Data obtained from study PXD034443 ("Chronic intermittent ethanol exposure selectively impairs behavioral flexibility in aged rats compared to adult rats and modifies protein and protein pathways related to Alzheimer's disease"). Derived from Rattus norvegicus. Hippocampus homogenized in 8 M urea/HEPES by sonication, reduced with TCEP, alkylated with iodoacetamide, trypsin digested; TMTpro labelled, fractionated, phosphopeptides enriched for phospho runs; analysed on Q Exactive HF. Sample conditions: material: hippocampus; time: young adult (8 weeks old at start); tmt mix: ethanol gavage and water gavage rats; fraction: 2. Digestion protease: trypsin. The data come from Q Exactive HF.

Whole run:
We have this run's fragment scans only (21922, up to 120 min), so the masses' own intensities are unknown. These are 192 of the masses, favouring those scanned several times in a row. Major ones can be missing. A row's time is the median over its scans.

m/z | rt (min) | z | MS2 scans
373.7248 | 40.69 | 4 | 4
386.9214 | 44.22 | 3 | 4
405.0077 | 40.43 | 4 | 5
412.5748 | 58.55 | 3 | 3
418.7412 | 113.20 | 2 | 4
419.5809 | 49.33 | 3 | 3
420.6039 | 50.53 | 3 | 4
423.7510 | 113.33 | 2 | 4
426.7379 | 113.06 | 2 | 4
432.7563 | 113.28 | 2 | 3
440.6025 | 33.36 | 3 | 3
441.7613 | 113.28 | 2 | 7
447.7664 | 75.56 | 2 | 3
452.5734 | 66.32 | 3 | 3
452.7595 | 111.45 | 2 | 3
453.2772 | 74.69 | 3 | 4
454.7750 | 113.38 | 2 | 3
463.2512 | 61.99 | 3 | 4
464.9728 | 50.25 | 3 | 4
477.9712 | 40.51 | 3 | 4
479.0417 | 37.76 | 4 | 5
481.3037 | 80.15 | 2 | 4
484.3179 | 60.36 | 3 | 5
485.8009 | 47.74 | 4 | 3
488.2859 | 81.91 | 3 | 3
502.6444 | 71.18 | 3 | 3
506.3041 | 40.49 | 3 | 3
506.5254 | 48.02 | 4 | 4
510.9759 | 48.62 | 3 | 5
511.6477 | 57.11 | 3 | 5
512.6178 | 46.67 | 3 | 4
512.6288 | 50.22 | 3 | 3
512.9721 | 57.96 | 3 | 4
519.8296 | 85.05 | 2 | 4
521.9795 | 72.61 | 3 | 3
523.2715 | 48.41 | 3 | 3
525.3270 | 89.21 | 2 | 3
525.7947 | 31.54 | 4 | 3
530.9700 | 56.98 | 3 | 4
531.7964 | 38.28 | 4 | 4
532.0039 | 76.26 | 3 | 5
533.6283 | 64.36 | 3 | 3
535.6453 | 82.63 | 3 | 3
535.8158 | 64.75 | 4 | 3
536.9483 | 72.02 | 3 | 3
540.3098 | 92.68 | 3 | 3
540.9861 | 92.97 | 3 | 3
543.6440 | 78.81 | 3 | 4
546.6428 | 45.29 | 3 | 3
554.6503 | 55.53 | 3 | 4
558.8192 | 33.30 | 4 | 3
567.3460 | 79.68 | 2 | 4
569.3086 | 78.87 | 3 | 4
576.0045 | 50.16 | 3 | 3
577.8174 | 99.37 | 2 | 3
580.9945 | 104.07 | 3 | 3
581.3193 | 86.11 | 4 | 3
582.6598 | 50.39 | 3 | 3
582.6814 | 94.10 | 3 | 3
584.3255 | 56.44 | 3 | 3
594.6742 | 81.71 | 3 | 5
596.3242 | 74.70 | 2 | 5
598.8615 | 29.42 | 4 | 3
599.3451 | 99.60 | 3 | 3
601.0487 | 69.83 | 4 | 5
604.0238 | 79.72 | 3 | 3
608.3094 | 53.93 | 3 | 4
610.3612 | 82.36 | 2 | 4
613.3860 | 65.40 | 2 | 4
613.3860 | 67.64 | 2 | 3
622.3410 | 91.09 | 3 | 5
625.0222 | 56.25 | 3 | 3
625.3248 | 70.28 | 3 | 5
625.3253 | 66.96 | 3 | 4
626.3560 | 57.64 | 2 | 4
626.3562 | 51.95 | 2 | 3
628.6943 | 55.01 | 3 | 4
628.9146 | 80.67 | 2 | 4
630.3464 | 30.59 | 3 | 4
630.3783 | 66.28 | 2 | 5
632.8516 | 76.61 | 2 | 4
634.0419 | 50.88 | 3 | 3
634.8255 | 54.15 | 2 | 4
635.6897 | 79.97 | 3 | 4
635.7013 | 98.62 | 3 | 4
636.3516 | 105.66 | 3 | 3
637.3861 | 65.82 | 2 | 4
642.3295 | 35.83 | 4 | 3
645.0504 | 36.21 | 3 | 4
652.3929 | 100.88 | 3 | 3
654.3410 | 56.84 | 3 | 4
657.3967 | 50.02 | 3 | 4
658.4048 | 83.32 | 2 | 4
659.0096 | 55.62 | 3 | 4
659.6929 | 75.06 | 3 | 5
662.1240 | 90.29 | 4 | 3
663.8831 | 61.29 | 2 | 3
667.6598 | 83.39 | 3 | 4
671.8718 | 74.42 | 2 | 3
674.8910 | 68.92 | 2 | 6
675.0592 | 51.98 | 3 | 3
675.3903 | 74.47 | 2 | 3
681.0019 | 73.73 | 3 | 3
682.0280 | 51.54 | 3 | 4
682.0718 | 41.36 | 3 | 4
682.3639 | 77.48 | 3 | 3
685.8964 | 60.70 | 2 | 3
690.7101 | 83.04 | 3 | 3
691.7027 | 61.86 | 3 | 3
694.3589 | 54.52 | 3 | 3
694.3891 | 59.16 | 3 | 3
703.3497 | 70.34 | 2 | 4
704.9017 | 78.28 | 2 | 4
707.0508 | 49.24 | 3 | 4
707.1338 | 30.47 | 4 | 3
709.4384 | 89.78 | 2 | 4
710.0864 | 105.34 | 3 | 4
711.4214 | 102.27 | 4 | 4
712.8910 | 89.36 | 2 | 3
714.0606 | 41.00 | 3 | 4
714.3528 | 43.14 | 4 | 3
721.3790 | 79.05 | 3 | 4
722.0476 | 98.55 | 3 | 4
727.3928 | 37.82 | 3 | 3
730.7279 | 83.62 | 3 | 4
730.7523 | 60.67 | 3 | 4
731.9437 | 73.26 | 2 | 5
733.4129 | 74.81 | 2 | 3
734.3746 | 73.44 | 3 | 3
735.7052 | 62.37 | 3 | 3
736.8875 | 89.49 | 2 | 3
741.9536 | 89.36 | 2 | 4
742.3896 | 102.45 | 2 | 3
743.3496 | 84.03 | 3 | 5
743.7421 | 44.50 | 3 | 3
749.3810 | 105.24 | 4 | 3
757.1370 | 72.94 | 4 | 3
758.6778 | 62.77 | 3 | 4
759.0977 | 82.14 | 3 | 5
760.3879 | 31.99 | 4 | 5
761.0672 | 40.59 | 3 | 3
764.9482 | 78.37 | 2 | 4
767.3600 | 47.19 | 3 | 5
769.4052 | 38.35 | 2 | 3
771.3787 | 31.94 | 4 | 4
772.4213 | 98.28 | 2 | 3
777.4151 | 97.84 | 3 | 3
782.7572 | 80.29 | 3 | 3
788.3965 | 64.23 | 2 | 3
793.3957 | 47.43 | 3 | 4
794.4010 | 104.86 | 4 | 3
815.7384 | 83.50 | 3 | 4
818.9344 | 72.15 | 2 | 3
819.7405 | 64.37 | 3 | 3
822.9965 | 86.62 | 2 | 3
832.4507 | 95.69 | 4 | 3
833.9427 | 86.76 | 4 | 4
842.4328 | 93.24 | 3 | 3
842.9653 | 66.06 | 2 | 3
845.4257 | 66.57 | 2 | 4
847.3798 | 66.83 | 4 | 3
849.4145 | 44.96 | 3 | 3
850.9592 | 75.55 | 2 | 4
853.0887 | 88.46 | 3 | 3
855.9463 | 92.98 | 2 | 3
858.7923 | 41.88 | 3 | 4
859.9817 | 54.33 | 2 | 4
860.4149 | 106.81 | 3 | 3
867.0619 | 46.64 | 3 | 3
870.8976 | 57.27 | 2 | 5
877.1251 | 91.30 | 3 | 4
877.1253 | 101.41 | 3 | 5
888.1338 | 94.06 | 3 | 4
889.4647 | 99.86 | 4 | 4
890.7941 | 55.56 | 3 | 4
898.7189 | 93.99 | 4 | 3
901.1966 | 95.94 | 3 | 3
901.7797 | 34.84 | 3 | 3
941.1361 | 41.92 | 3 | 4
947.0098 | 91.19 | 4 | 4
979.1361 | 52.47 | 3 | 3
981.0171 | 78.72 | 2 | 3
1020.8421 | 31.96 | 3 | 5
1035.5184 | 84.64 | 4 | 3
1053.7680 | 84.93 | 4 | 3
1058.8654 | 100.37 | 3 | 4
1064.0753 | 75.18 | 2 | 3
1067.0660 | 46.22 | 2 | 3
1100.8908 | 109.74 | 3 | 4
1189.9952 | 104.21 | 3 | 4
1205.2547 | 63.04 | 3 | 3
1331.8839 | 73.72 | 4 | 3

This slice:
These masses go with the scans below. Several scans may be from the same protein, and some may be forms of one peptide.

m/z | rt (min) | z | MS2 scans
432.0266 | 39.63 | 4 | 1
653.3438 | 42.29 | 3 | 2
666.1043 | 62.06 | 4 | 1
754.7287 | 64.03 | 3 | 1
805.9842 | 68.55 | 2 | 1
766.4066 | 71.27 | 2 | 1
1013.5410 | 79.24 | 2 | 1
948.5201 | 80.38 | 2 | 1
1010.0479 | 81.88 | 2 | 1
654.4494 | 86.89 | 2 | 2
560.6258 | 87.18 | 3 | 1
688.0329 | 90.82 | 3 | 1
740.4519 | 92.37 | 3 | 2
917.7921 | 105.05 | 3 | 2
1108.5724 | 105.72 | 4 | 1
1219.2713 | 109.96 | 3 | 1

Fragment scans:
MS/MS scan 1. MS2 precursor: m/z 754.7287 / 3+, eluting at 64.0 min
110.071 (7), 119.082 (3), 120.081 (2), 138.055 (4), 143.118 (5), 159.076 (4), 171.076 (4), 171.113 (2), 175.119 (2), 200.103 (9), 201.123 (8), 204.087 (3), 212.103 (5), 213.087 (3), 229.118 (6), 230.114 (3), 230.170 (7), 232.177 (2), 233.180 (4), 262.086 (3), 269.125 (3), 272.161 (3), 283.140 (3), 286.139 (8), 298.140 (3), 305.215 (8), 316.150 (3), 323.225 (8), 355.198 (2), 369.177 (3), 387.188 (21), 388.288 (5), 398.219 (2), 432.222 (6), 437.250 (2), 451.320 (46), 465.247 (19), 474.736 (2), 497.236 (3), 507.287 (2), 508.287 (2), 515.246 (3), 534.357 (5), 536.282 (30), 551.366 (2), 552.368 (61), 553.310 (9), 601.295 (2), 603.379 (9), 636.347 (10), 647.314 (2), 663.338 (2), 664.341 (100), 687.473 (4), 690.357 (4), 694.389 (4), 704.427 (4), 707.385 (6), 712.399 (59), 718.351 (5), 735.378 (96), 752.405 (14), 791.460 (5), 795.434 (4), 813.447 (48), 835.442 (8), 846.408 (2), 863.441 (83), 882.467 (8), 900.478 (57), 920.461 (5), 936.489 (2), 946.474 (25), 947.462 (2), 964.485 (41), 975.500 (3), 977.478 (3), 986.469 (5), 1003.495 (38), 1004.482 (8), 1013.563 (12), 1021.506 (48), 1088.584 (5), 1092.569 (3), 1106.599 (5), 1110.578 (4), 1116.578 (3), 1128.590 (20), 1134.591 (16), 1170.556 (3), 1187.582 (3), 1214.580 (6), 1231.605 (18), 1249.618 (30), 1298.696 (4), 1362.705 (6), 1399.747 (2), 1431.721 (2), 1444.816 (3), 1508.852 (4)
Explained peaks: 451.320 -> y1, 552.368 -> y2, 712.399 -> y3, 813.447 -> y4, 900.478 -> y5, 1013.563 -> y6, 507.287 -> y6^2+, 1128.590 -> y7, 1298.696 -> y9, 1399.747 -> y10, 465.247 -> b1, 536.282 -> b2, 664.341 -> b3, 735.378 -> b4, 863.441 -> b5, 964.485 -> b6, 1021.506 -> b7, 1134.591 -> b8, 1249.618 -> b9, 1362.705 -> b10, 534.357 -> y2-H2O, 694.389 -> y3-H2O, 795.434 -> y4-H2O, 398.219 -> y4-H2O^2+, 882.467 -> y5-H2O, 1110.578 -> y7-H2O, 647.314 -> b3-NH3, 718.351 -> b4-NH3, 846.408 -> b5-NH3, 946.474 -> b6-H2O, 947.462 -> b6-NH3, 1003.495 -> b7-H2O, 1004.482 -> b7-NH3, 1116.578 -> b8-H2O, 1231.605 -> b9-H2O, 1431.721 -> b11-H2O, 437.250 -> a1, 508.287 -> a2, 636.347 -> a3, 707.385 -> a4, 835.442 -> a5, 936.489 -> a6, 1106.599 -> a8, 143.118 -> int(GI-CO), 159.076 -> int(TG), 171.113 -> int(GI), 200.103 -> int(AQ), 201.123 -> int(LS), 212.103 -> int(QT-H2O), 229.118 -> int(ID), 230.114 -> int(QT), 262.086 -> int(TC[Carbamidomethyl]), 272.161 -> int(TGI), 286.139 -> int(GID), 298.140 -> int(DLS-H2O), 316.150 -> int(DLS), 387.188 -> int(TGID), 305.215 -> tag ion
Suggested sequence: [TMTpro]-C[Carbamidomethyl]AQAQTGIDLSTC[Carbamidomethyl]TK[TMTpro] [99%]
Protein: Cell cycle and apoptosis regulator 2 (Ccar2, F1LM55)

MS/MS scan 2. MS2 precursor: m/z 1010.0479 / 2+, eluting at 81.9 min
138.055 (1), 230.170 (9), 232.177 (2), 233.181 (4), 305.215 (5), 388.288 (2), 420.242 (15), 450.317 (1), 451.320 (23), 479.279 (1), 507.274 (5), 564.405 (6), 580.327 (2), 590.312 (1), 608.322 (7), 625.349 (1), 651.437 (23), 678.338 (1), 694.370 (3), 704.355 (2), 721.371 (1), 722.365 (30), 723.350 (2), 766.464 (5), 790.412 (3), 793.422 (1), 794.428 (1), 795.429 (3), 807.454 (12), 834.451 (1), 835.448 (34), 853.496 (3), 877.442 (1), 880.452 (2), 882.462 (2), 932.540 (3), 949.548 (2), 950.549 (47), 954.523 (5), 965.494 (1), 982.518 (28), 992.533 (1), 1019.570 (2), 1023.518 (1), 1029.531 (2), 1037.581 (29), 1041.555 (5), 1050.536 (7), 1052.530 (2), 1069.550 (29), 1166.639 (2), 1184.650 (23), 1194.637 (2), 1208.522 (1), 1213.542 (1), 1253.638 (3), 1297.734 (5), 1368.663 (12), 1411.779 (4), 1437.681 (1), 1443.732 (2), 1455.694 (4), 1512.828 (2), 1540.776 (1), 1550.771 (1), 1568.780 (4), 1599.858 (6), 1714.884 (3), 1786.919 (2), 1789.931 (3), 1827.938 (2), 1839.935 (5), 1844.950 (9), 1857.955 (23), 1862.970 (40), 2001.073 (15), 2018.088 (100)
Explained peaks: 451.320 -> y1, 564.405 -> y2, 651.437 -> y3, 766.464 -> y4, 853.496 -> y5, 950.549 -> y6, 1037.581 -> y7, 1184.650 -> y8, 1297.734 -> y9, 1411.779 -> y10, 1512.828 -> y11, 1599.858 -> y12, 420.242 -> b1, 507.274 -> b2, 608.322 -> b3, 722.365 -> b4, 835.448 -> b5, 982.518 -> b6, 1069.550 -> b7, 1253.638 -> b9, 1368.663 -> b10, 1455.694 -> b11, 1568.780 -> b12, 932.540 -> y6-H2O, 1019.570 -> y7-H2O, 1166.639 -> y8-H2O, 590.312 -> b3-H2O, 704.355 -> b4-H2O, 965.494 -> b6-NH3, 1052.530 -> b7-NH3, 1437.681 -> b11-H2O, 1550.771 -> b12-H2O, 479.279 -> a2, 580.327 -> a3, 694.370 -> a4, 807.454 -> a5, 954.523 -> a6, 1041.555 -> a7, 1540.776 -> a12, 305.215 -> tag ion
Suggested sequence: [TMTpro]-DSTNIFSPSDSLK[TMTpro] [99%]
Protein: Ataxin-10 (Atxn10, Q9ER24)

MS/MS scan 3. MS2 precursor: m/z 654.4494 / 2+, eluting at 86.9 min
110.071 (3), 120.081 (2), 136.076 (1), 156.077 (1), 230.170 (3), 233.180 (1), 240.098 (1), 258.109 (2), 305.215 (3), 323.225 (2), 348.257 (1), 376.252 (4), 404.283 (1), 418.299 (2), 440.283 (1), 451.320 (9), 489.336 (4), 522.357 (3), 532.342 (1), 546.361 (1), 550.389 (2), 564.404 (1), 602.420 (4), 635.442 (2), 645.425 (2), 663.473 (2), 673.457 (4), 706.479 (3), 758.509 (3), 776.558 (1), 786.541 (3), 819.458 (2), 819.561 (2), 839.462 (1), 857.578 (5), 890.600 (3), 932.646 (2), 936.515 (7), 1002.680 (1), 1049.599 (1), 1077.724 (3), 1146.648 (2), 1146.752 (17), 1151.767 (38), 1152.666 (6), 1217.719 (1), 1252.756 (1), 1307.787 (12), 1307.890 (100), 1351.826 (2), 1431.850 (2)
Explained peaks: 451.320 -> y1, 522.357 -> y2, 635.442 -> y3, 706.479 -> y4, 819.561 -> y5, 932.646 -> y6, 376.252 -> b1, 489.336 -> b2, 602.420 -> b3, 673.457 -> b4, 786.541 -> b5, 857.578 -> b6, 348.257 -> a1, 1307.890 -> precursor, 305.215 -> tag ion
Suggested sequence: [TMTpro]-ALLALAK[TMTpro] [90%]
Protein: AT-rich interaction domain 1A (Arid1a, D4A3E3)

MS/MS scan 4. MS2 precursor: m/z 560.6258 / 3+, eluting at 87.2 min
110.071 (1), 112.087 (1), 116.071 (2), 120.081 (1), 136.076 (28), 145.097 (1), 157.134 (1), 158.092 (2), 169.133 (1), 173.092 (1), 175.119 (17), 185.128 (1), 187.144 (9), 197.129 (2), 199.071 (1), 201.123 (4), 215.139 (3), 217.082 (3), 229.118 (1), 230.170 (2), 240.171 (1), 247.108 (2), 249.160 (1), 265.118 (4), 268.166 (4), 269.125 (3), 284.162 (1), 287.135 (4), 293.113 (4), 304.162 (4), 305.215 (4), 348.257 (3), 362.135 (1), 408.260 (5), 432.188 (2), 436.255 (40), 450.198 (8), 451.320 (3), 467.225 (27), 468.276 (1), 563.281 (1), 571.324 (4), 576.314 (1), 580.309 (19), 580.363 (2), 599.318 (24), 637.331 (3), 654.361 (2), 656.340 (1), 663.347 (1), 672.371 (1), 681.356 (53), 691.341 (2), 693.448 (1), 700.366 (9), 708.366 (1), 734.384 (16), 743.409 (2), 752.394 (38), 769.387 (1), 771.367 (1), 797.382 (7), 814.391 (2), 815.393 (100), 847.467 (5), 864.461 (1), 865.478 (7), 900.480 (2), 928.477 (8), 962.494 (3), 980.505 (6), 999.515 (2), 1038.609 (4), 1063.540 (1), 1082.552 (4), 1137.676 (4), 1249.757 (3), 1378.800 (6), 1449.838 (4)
Explained peaks: 175.119 -> y1, 304.162 -> y2, 467.225 -> y3, 580.309 -> y4, 681.356 -> y5, 752.394 -> y6, 865.478 -> y7, 980.505 -> y8, 436.255 -> b1, 599.318 -> b2, 700.366 -> b3, 815.393 -> b4, 928.477 -> b5, 999.515 -> b6, 158.092 -> y1-NH3, 287.135 -> y2-NH3, 450.198 -> y3-NH3, 563.281 -> y4-NH3, 663.347 -> y5-H2O, 734.384 -> y6-H2O, 847.467 -> y7-H2O, 962.494 -> y8-H2O, 1063.540 -> y9-H2O, 797.382 -> b4-H2O, 1082.552 -> b7-H2O, 408.260 -> a1, 571.324 -> a2, 672.371 -> a3, 900.480 -> a5, 145.097 -> int(AT-CO), 157.134 -> int(LA-CO), 173.092 -> int(AT), 185.128 -> int(LA), 187.144 -> int(TI-CO), 197.129 -> int(TI-H2O), 199.071 -> int(TD-H2O), 201.123 -> int(DL-CO), 215.139 -> int(TI), 217.082 -> int(TD), 229.118 -> int(DL), 247.108 -> int(YT-H2O), 265.118 -> int(YT), 293.113 -> int(YE), 112.087 -> imm(R-NH3), 136.076 -> imm(Y), 305.215 -> tag ion
Suggested sequence: [TMTpro]-MYTDLATIYER [99%]
Protein: V-type proton ATPase subunit B, brain isoform (Atp6v1b2, P62815)

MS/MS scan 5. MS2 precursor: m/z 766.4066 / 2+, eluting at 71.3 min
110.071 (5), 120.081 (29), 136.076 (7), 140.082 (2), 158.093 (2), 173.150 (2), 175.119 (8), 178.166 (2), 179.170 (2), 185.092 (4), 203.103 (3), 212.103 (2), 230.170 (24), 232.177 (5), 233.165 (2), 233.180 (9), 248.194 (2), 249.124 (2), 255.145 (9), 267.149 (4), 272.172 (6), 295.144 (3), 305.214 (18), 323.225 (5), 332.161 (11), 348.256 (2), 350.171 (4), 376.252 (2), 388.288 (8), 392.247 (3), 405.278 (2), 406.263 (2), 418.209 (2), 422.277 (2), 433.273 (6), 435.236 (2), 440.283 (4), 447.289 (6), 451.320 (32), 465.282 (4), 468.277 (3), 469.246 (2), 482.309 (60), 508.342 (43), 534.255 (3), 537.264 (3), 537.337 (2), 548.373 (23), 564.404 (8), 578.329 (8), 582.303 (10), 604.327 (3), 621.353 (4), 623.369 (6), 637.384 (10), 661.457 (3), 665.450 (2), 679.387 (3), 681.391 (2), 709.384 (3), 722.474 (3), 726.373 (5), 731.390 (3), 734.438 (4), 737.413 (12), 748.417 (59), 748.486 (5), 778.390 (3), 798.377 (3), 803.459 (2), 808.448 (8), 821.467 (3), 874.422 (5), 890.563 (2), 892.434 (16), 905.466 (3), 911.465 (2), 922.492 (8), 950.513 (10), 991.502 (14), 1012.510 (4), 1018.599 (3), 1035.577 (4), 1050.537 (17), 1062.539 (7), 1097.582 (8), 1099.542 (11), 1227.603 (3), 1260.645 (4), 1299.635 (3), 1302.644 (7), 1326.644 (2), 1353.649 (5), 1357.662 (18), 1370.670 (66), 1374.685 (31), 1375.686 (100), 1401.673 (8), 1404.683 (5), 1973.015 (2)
Explained peaks: 175.119 -> y1, 272.172 -> y2, 435.236 -> y3, 582.303 -> y4, 798.377 -> y6, 911.465 -> y7, 1012.510 -> y8, 1099.542 -> y9, 433.273 -> b1, 621.353 -> b3, 734.438 -> b4, 821.467 -> b5, 950.513 -> b6, 1097.582 -> b7, 1260.645 -> b8, 158.093 -> y1-NH3, 255.145 -> y2-NH3, 418.209 -> y3-NH3, 604.327 -> b3-NH3, 803.459 -> b5-H2O, 405.278 -> a1, 120.081 -> imm(F), 136.076 -> imm(Y), 305.214 -> tag ion
Suggested sequence: [TMTpro]-QSTLSEFYPR [99%]
Protein: V-type proton ATPase subunit B, brain isoform (Atp6v1b2, P62815)

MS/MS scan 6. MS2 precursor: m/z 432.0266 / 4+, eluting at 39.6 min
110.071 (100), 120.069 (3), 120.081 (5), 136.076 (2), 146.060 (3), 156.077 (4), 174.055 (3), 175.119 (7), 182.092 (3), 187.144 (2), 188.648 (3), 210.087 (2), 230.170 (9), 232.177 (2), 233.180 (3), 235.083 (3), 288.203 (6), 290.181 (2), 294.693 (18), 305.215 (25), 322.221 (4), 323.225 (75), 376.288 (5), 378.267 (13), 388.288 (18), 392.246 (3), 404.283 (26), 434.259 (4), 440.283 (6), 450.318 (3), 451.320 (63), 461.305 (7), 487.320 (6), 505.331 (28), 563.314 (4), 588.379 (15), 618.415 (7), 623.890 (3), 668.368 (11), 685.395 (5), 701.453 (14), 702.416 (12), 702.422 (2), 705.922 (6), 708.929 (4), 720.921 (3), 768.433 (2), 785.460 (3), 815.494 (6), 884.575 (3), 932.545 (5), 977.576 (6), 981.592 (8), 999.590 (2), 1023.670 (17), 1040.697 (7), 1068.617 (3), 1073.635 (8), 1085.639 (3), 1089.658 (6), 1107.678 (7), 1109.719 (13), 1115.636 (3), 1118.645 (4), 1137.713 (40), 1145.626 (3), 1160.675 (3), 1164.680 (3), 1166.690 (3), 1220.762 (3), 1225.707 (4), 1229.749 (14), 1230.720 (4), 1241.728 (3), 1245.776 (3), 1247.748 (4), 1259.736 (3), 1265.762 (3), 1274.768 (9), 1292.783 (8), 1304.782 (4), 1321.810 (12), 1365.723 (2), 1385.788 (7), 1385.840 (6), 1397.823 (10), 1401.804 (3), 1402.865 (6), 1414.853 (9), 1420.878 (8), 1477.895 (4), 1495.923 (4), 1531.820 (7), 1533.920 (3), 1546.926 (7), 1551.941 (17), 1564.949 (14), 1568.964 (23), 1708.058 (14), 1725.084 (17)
Explained peaks: 451.320 -> y1, 440.283 -> y5^2+, 1107.678 -> y7, 1220.762 -> y8, 1321.810 -> y9, 404.283 -> b1, 505.331 -> b2, 618.415 -> b3, 1274.768 -> b9, 1089.658 -> y7-H2O, 1304.782 -> y9-NH3, 487.320 -> b2-H2O, 376.288 -> a1, 1725.084 -> precursor, 305.215 -> tag ion
Suggested sequence: [TMTpro]-VTLLDIMIAK[TMTpro] [95%]
Protein: Ataxin-10 (Atxn10, Q9ER24)

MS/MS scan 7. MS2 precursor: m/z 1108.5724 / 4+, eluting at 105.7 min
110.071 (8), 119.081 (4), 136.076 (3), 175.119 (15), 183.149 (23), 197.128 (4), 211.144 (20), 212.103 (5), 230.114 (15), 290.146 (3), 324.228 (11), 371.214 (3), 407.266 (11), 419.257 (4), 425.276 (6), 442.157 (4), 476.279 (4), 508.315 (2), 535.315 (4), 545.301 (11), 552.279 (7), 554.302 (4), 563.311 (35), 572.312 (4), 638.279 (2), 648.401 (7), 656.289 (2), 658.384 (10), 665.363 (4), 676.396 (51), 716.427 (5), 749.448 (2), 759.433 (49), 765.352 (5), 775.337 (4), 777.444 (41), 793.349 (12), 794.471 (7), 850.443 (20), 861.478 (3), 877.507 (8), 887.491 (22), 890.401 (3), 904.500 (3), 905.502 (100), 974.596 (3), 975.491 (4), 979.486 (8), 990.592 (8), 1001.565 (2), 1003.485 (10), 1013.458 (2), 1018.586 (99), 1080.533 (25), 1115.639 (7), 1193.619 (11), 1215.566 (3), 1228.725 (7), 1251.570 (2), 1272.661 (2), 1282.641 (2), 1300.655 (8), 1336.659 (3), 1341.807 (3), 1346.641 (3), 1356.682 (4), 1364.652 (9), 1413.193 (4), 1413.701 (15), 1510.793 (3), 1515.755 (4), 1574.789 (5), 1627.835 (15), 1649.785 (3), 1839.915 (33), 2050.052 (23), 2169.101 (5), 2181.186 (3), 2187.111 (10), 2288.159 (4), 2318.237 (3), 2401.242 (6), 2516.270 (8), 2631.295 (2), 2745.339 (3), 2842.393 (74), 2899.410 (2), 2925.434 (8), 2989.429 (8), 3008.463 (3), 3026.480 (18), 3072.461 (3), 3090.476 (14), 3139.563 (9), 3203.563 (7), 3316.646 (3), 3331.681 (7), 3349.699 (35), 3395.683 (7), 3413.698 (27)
Explained peaks: 175.119 -> y1, 290.146 -> y2, 552.279 -> y4, 665.363 -> y5, 850.443 -> y7, 979.486 -> y8, 1080.533 -> y9, 1193.619 -> y10, 1356.682 -> y11, 1413.701 -> y12, 1627.835 -> y14, 1839.915 -> y16, 2050.052 -> y18, 2187.111 -> y19, 2288.159 -> y20, 2401.242 -> y21, 2516.270 -> y22, 2631.295 -> y23, 2745.339 -> y24, 2842.393 -> y25, 2989.429 -> y26, 3090.476 -> y27, 3203.563 -> y28, 3316.646 -> y29, 3413.698 -> y30, 419.257 -> b1, 476.279 -> b2, 563.311 -> b3, 676.396 -> b4, 777.444 -> b5, 905.502 -> b6, 1018.586 -> b7, 1115.639 -> b8, 1228.725 -> b9, 1341.807 -> b10, 2169.101 -> y19-H2O, 1364.652 -> y24-NH3^2+, 1413.193 -> y25-NH3^2+, 2925.434 -> y26-CH4SO, 3026.480 -> y27-CH4SO, 3072.461 -> y27-H2O, 3139.563 -> y28-CH4SO, 3349.699 -> y30-CH4SO, 3395.683 -> y30-H2O, 545.301 -> b3-H2O, 658.384 -> b4-H2O, 759.433 -> b5-H2O, 887.491 -> b6-H2O, 1001.565 -> b7-NH3, 2181.186 -> b18-CH4SO, 2318.237 -> b19-CH4SO, 535.315 -> a3, 648.401 -> a4, 749.448 -> a5, 877.507 -> a6, 990.592 -> a7, 183.149 -> int(IP-CO), 211.144 -> int(IP), 212.103 -> int(PN), 230.114 -> int(TQ), 324.228 -> int(IPI), 425.276 -> int(PILT), 442.157 -> int(PNDD), 572.312 -> int(PILTM[Oxidation]), 656.289 -> int(PNDDIT), 110.071 -> imm(H), 136.076 -> imm(Y)
Suggested sequence: [TMTpro]-NGSITQIPILTM[Oxidation]PNDDITHPIPDLTGYITEGQIYVDR [99%]
Protein: V-type proton ATPase subunit B, brain isoform (Atp6v1b2, P62815)

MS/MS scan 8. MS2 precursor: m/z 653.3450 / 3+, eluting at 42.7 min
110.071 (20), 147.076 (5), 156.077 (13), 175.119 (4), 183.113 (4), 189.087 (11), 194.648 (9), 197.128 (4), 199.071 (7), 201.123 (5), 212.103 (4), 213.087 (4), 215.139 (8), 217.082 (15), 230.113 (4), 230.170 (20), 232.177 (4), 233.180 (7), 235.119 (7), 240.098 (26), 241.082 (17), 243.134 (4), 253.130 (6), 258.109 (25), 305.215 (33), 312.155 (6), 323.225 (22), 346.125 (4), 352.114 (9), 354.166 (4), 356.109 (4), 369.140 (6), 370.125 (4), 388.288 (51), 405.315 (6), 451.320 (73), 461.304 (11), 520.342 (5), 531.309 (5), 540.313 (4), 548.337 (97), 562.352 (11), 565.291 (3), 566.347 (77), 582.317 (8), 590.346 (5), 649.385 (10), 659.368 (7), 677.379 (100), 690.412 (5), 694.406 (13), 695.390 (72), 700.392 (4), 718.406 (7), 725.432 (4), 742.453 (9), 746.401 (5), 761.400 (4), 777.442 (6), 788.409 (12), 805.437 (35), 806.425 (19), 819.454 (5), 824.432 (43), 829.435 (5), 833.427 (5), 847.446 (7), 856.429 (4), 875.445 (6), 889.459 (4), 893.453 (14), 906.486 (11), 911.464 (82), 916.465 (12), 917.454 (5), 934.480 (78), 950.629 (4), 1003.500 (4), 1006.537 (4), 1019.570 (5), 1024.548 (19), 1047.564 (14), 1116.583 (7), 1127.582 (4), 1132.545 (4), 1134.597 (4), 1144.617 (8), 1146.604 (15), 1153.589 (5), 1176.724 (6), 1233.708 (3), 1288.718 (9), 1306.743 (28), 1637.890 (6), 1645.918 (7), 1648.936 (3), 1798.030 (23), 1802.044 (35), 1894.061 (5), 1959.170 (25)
Explained peaks: 451.320 -> y1, 566.347 -> y2, 695.390 -> y3, 824.432 -> y4, 911.464 -> y5, 1024.548 -> y6, 1153.589 -> y7, 548.337 -> b2, 677.379 -> b3, 805.437 -> b4, 934.480 -> b5, 1047.564 -> b6, 1134.597 -> b7, 806.425 -> y4-H2O, 893.453 -> y5-H2O, 1006.537 -> y6-H2O, 531.309 -> b2-NH3, 659.368 -> b3-H2O, 788.409 -> b4-NH3, 916.465 -> b5-H2O, 917.454 -> b5-NH3, 1116.583 -> b7-H2O, 520.342 -> a2, 649.385 -> a3, 777.442 -> a4, 906.486 -> a5, 1019.570 -> a6, 183.113 -> int(LS-H2O), 189.087 -> int(SE-CO), 199.071 -> int(SE-H2O), 201.123 -> int(LS), 215.139 -> int(EL-CO), 217.082 -> int(SE), 230.113 -> int(EQ-CO), 240.098 -> int(EQ-H2O), 243.134 -> int(EL), 258.109 -> int(EQ), 346.125 -> int(SEE), 562.352 -> int(K[TMTpro]E), 690.412 -> int(K[TMTpro]EQ), 819.454 -> int(K[TMTpro]EQE), 305.215 -> tag ion
Suggested sequence: DK[TMTpro]EQELSEEDK[TMTpro] [99%]
Protein: 26S proteasome non-ATPase regulatory subunit 2 (Psmd2, Q4FZT9)

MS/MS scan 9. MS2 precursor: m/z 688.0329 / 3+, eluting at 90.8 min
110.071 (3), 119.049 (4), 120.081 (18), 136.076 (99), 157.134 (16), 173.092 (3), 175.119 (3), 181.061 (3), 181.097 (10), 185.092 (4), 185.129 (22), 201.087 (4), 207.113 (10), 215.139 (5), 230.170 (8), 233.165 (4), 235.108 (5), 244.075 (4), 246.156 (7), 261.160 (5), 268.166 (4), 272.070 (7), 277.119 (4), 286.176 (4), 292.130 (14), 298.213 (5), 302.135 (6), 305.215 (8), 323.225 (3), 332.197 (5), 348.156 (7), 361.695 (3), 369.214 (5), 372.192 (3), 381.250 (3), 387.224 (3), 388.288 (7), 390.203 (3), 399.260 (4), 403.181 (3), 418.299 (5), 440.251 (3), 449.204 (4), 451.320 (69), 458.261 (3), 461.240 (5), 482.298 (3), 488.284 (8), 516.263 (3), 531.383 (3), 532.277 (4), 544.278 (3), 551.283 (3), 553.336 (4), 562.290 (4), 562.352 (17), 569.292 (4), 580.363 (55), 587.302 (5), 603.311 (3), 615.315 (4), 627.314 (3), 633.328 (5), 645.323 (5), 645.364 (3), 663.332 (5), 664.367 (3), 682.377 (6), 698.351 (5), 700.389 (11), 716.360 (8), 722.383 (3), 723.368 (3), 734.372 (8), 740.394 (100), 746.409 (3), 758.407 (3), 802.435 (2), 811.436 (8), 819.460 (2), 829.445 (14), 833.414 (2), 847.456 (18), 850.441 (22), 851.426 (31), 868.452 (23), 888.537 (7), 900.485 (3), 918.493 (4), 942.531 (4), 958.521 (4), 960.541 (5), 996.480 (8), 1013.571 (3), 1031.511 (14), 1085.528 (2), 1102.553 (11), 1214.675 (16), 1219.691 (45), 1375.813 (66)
Explained peaks: 451.320 -> y1, 580.363 -> y2, 740.394 -> y3, 868.452 -> y4, 1031.511 -> y5, 516.263 -> y5^2+, 1102.553 -> y6, 185.129 -> b2, 298.213 -> b3, 399.260 -> b4, 700.389 -> b7, 847.456 -> b8, 960.541 -> b9, 562.352 -> y2-H2O, 722.383 -> y3-H2O, 723.368 -> y3-NH3, 361.695 -> y3-H2O^2+, 850.441 -> y4-H2O, 851.426 -> y4-NH3, 1085.528 -> y6-NH3, 381.250 -> b4-H2O, 482.298 -> b5-H2O, 553.336 -> b6-H2O, 682.377 -> b7-H2O, 829.445 -> b8-H2O, 942.531 -> b9-H2O, 1013.571 -> b10-H2O, 157.134 -> a2, 819.460 -> a8, 173.092 -> int(TA), 201.087 -> int(AE), 207.113 -> int(AY-CO), 215.139 -> int(LT), 233.165 -> int(FL-CO), 235.108 -> int(AY), 261.160 -> int(FL), 268.166 -> int(ALT-H2O), 277.119 -> int(EF), 286.176 -> int(ALT), 292.130 -> int(YQ), 302.135 -> int(TAE), 332.197 -> int(FLA), 348.156 -> int(AEF), 372.192 -> int(EFL-H2O), 387.224 -> int(ALTT), 390.203 -> int(EFL), 403.181 -> int(TTAE), 449.204 -> int(TAEF), 461.240 -> int(AEFL), 120.081 -> imm(F), 136.076 -> imm(Y), 305.215 -> tag ion
Suggested sequence: LALTTAEFLAYQC[Carbamidomethyl]EK[TMTpro] [99%]
Protein: V-type proton ATPase subunit B, brain isoform (Atp6v1b2, P62815)

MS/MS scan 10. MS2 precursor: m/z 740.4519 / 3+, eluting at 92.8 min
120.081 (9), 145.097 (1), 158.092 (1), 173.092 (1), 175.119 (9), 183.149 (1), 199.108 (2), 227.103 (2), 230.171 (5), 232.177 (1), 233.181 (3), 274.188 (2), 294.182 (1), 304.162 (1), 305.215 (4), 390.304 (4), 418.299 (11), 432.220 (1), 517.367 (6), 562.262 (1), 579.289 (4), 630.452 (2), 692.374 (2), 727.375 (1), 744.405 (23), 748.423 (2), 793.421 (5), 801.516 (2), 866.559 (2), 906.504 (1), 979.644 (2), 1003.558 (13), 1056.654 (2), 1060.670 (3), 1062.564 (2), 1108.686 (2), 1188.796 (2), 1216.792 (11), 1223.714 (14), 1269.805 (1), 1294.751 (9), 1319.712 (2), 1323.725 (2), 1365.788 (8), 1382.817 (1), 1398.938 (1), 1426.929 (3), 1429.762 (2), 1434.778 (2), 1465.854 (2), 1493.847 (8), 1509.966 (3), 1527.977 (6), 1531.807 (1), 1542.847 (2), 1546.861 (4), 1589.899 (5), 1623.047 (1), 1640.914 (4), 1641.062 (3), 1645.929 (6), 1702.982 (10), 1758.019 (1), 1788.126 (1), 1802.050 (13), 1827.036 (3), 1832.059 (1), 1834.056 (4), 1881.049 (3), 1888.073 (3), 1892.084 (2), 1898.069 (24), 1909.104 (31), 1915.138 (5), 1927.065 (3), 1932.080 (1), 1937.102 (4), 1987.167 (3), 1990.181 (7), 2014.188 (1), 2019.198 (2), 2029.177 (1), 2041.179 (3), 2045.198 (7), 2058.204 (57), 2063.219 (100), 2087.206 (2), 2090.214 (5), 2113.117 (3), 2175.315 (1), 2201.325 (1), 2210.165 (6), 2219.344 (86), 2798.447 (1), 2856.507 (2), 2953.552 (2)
Explained peaks: no assignments
Suggested sequence: unidentified

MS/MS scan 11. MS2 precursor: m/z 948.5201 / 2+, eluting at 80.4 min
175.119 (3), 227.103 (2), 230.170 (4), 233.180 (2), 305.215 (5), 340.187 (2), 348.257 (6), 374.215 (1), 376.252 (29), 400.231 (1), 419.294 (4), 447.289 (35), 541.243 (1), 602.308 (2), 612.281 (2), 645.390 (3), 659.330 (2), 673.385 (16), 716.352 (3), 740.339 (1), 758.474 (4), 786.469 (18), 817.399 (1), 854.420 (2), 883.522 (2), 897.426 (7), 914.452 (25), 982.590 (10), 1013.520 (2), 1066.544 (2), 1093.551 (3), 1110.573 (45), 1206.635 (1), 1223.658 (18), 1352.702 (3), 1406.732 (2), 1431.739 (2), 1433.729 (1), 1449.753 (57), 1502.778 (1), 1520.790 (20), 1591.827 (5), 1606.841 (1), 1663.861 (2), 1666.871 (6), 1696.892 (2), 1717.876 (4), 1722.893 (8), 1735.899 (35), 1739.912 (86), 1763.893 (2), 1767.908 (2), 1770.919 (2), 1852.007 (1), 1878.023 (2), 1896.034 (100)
Explained peaks: 175.119 -> y1, 374.215 -> y4, 602.308 -> y6, 659.330 -> y7, 716.352 -> y8, 817.399 -> y9, 914.452 -> y10, 1013.520 -> y11, 1110.573 -> y12, 1223.658 -> y13, 1352.702 -> y14, 1449.753 -> y15, 1520.790 -> y16, 376.252 -> b1, 447.289 -> b2, 673.385 -> b4, 786.469 -> b5, 883.522 -> b6, 982.590 -> b7, 897.426 -> y10-NH3, 1093.551 -> y12-NH3, 1206.635 -> y13-NH3, 1431.739 -> y15-H2O, 1502.778 -> y16-H2O, 348.257 -> a1, 419.294 -> a2, 645.390 -> a4, 758.474 -> a5, 1896.034 -> precursor, 227.103 -> int(PE), 340.187 -> int(PEL), 541.243 -> int(PTGGPM), 305.215 -> tag ion
Suggested sequence: [TMTpro]-AAPELPVPTGGPMAGAR [99%]
Protein: V-type proton ATPase subunit B, brain isoform (Atp6v1b2, P62815)

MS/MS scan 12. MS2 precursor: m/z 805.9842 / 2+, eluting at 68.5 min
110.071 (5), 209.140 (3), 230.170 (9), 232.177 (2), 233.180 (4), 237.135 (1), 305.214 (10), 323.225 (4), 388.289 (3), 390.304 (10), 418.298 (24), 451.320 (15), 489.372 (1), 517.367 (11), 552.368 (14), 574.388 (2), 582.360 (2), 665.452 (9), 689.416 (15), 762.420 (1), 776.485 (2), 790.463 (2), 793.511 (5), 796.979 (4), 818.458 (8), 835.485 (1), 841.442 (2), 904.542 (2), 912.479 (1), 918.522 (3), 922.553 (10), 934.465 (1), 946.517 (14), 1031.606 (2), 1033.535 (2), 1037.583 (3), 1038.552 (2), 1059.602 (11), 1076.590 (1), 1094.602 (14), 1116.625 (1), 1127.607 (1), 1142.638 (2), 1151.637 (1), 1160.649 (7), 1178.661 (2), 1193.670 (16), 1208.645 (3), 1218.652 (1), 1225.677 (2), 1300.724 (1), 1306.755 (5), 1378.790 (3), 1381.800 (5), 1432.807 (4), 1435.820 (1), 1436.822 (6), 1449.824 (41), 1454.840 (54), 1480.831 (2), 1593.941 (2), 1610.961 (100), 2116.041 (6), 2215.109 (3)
Explained peaks: 451.320 -> y1, 552.368 -> y2, 665.452 -> y3, 793.511 -> y4, 922.553 -> y5, 1037.583 -> y6, 1094.602 -> y7, 1193.670 -> y8, 418.298 -> b1, 517.367 -> b2, 574.388 -> b3, 689.416 -> b4, 818.458 -> b5, 946.517 -> b6, 1059.602 -> b7, 1160.649 -> b8, 776.485 -> y4-NH3, 904.542 -> y5-H2O, 1076.590 -> y7-H2O, 1142.638 -> b8-H2O, 390.304 -> a1, 489.372 -> a2, 790.463 -> a5, 918.522 -> a6, 1031.606 -> a7, 796.979 -> precursor-H2O^2+, 1610.961 -> precursor, 305.214 -> tag ion
Suggested sequence: [TMTpro]-IVGDEQLTK[TMTpro] [99%]
Protein: Ataxin-10 (Atxn10, Q9ER24)

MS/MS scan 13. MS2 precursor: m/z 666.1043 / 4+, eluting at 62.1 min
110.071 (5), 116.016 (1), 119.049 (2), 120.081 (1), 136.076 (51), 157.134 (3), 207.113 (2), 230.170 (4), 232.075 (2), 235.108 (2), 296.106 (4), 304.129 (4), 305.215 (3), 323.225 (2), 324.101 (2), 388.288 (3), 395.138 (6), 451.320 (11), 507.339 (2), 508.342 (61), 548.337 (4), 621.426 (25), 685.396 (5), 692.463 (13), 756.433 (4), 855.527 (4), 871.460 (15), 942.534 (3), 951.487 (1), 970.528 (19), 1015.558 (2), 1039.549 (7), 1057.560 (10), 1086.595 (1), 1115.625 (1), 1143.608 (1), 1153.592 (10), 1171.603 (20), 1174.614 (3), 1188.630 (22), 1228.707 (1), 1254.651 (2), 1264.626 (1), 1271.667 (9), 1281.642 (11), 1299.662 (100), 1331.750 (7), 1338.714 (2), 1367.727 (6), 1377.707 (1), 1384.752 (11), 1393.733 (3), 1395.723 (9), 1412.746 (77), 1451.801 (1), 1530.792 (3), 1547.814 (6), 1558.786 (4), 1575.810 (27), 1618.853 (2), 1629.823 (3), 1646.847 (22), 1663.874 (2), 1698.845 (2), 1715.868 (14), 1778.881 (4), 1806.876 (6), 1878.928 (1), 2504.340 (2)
Explained peaks: 451.320 -> y1, 508.342 -> y2, 621.426 -> y3, 692.463 -> y4, 855.527 -> y5, 1015.558 -> y6, 1086.595 -> y7, 548.337 -> b2, 685.396 -> b3, 756.433 -> b4, 871.460 -> b5, 970.528 -> b6, 1057.560 -> b7, 1171.603 -> b8, 1299.662 -> b9, 1412.746 -> b10, 1575.810 -> b11, 1646.847 -> b12, 1806.876 -> b13, 1039.549 -> b7-H2O, 1153.592 -> b8-H2O, 1281.642 -> b9-H2O, 1395.723 -> b10-NH3, 1558.786 -> b11-NH3, 1629.823 -> b12-NH3, 942.534 -> a6, 1143.608 -> a8, 1271.667 -> a9, 1384.752 -> a10, 1547.814 -> a11, 1618.853 -> a12, 1778.881 -> a13, 207.113 -> int(YA-CO), 232.075 -> int(AC[Carbamidomethyl]), 235.108 -> int(YA), 296.106 -> int(C[Carbamidomethyl]Y-CO), 324.101 -> int(C[Carbamidomethyl]Y), 395.138 -> int(YAC[Carbamidomethyl]), 110.071 -> imm(H), 136.076 -> imm(Y), 305.215 -> tag ion
Suggested sequence: K[TMTpro]DHADVSNQLYAC[Carbamidomethyl]YAIGK[TMTpro] [99%]
Protein: V-type proton ATPase subunit B, brain isoform (Atp6v1b2, P62815)

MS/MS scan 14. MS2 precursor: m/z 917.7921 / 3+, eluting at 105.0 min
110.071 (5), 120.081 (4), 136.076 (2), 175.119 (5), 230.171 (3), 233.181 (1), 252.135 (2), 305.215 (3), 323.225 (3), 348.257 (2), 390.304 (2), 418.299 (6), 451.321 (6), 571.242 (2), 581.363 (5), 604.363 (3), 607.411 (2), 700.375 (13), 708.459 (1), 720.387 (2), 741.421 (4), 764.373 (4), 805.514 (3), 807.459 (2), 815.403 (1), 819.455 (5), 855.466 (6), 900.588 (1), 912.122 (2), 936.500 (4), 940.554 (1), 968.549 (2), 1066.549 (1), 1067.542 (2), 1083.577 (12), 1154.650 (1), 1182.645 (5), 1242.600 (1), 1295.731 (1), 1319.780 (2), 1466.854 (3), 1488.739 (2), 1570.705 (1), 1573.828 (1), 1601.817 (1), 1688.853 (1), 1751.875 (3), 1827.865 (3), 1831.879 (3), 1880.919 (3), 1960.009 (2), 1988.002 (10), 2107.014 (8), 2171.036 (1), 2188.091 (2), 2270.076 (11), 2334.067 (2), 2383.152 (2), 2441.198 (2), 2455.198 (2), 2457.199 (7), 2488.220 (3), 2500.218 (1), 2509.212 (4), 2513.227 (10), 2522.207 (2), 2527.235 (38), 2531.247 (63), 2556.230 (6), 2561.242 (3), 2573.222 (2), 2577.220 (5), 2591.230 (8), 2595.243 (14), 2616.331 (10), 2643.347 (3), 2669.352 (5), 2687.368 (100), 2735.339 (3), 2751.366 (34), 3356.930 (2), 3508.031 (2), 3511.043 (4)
Explained peaks: no assignments
Suggested sequence: none found

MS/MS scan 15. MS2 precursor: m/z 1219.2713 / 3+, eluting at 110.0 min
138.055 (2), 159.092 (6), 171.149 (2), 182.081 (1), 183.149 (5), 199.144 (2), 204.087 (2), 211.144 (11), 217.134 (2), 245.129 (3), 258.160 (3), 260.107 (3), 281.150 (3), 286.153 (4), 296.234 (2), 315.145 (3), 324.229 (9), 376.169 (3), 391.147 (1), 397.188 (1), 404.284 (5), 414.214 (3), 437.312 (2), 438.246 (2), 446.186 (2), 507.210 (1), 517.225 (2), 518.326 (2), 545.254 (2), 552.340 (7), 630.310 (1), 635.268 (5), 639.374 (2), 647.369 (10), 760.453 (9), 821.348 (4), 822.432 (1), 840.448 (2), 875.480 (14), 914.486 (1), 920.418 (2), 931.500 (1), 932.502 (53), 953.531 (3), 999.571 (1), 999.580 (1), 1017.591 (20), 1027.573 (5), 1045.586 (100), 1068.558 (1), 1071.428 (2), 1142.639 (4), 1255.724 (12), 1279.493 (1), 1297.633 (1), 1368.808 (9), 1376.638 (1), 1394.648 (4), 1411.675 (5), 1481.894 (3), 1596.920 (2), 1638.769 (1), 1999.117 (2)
Explained peaks: 182.081 -> y1, 281.150 -> y2, 404.284 -> b1, 518.326 -> b2, 647.369 -> b3, 760.453 -> b4, 875.480 -> b5, 932.502 -> b6, 1045.586 -> b7, 1142.639 -> b8, 1255.724 -> b9, 1368.808 -> b10, 1481.894 -> b11, 1596.920 -> b12, 914.486 -> b6-H2O, 1027.573 -> b7-H2O, 1017.591 -> a7, 171.149 -> int(VV-CO), 183.149 -> int(IP-CO), 199.144 -> int(VV), 211.144 -> int(IP), 217.134 -> int(PF-CO), 245.129 -> int(PF), 258.160 -> int(WV-CO), 260.107 -> int(MQ), 286.153 -> int(WV), 315.145 -> int(QW), 324.229 -> int(IPL), 376.169 -> int(PFM), 391.147 -> int(MMQ), 414.214 -> int(QWV), 437.312 -> int(IPLI), 446.186 -> int(MQW), 507.210 -> int(PFMM), 545.254 -> int(MQWV), 552.340 -> int(PLILD), 635.268 -> int(PFMMQ), 639.374 -> int(PLILDS), 821.348 -> int(PFMMQW), 159.092 -> imm(W)
Suggested sequence: [TMTpro]-VNELDGIPLILDSSNIDDNNPFMMQWVVY [99%]
Protein: Ataxin-10 (Atxn10, Q9ER24)

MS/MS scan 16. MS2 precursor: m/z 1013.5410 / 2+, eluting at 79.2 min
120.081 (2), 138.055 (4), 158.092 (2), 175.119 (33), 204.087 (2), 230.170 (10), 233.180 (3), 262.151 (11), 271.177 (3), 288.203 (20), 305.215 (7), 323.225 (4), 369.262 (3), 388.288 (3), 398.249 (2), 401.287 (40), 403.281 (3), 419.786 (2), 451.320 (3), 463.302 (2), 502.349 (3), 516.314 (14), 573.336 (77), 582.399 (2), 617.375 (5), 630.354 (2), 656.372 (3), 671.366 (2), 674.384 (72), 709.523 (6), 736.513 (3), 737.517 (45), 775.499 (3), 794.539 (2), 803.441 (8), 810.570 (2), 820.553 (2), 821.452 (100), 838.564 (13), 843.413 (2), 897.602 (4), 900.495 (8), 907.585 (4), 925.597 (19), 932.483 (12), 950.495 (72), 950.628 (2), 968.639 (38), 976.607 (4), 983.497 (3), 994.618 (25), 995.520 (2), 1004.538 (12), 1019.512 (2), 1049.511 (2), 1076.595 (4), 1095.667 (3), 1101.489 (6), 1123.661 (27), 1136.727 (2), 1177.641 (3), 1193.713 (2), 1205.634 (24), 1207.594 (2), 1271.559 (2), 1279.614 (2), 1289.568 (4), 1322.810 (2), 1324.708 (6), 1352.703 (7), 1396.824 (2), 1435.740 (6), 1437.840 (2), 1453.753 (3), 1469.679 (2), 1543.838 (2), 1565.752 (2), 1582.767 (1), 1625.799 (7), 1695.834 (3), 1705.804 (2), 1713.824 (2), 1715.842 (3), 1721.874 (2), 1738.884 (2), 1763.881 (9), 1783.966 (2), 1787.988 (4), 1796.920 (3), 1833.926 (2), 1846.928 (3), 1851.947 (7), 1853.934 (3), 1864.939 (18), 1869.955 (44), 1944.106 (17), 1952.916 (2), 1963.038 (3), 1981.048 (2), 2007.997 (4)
Explained peaks: 175.119 -> y1, 288.203 -> y2, 401.287 -> y3, 516.314 -> y4, 573.336 -> y5, 674.384 -> y6, 821.452 -> y7, 950.495 -> y8, 1101.489 -> y9, 1289.568 -> y11, 737.517 -> b1, 838.564 -> b2, 925.597 -> b3, 1076.595 -> b4, 1205.634 -> b5, 1352.703 -> b6, 1453.753 -> b7, 1625.799 -> b9, 1738.884 -> b10, 158.092 -> y1-NH3, 271.177 -> y2-NH3, 656.372 -> y6-H2O, 803.441 -> y7-H2O, 932.483 -> y8-H2O, 1271.559 -> y11-H2O, 820.553 -> b2-H2O, 907.585 -> b3-H2O, 1435.740 -> b7-H2O, 709.523 -> a1, 810.570 -> a2, 897.602 -> a3, 1177.641 -> a5, 1324.708 -> a6, 1004.538 -> precursor-H2O^2+, 120.081 -> imm(F), 305.215 -> tag ion
Suggested sequence: [TMTpro]-K[TMTpro]TSC[Trioxidation]EFTGDILR [90%]
Protein: V-type proton ATPase subunit B, brain isoform (Atp6v1b2, P62815)

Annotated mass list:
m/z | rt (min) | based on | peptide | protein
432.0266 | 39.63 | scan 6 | [TMTpro]-VTLLDIMIAK[TMTpro] | Atxn10
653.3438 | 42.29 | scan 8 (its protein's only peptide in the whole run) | DK[TMTpro]EQELSEEDK[TMTpro] | Psmd2 (rests on one peptide)
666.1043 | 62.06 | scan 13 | K[TMTpro]DHADVSNQLYAC[Carbamidomethyl]YAIGK[TMTpro] | Atp6v1b2
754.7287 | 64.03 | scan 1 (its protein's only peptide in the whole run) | [TMTpro]-C[Carbamidomethyl]AQAQTGIDLSTC[Carbamidomethyl]TK[TMTpro] | Ccar2 (rests on one peptide)
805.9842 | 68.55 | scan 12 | [TMTpro]-IVGDEQLTK[TMTpro] | Atxn10
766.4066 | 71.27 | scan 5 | [TMTpro]-QSTLSEFYPR | Atp6v1b2
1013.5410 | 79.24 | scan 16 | [TMTpro]-K[TMTpro]TSC[Trioxidation]EFTGDILR | Atp6v1b2
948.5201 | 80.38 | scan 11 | [TMTpro]-AAPELPVPTGGPMAGAR | Atp6v1b2
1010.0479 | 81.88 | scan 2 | [TMTpro]-DSTNIFSPSDSLK[TMTpro] | Atxn10
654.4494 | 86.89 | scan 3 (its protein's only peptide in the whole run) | [TMTpro]-ALLALAK[TMTpro] | Arid1a (rests on one peptide)
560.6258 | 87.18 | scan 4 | [TMTpro]-MYTDLATIYER | Atp6v1b2
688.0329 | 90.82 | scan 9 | LALTTAEFLAYQC[Carbamidomethyl]EK[TMTpro] | Atp6v1b2
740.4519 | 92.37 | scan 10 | unassigned | -
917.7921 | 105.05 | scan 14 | unassigned | -
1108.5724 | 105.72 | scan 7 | [TMTpro]-NGSITQIPILTM[Oxidation]PNDDITHPIPDLTGYITEGQIYVDR | Atp6v1b2
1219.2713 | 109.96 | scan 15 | [TMTpro]-VNELDGIPLILDSSNIDDNNPFMMQWVVY | Atxn10

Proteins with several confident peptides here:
- Scans 2, 6, 12 and 15: 4 peptides of Ataxin-10 (Atxn10, Q9ER24). These scans cover residues 244-262, 346-358 and 392-420 of its 475 residues.
- Scans 4, 5, 7, 9, 11, 13 and 16: 7 peptides of V-type proton ATPase subunit B, brain isoform (Atp6v1b2, P62815). These scans cover residues 13-29, 109-120, 277-291, 327-337, 345-381, 413-430 and 497-506 of its 511 residues.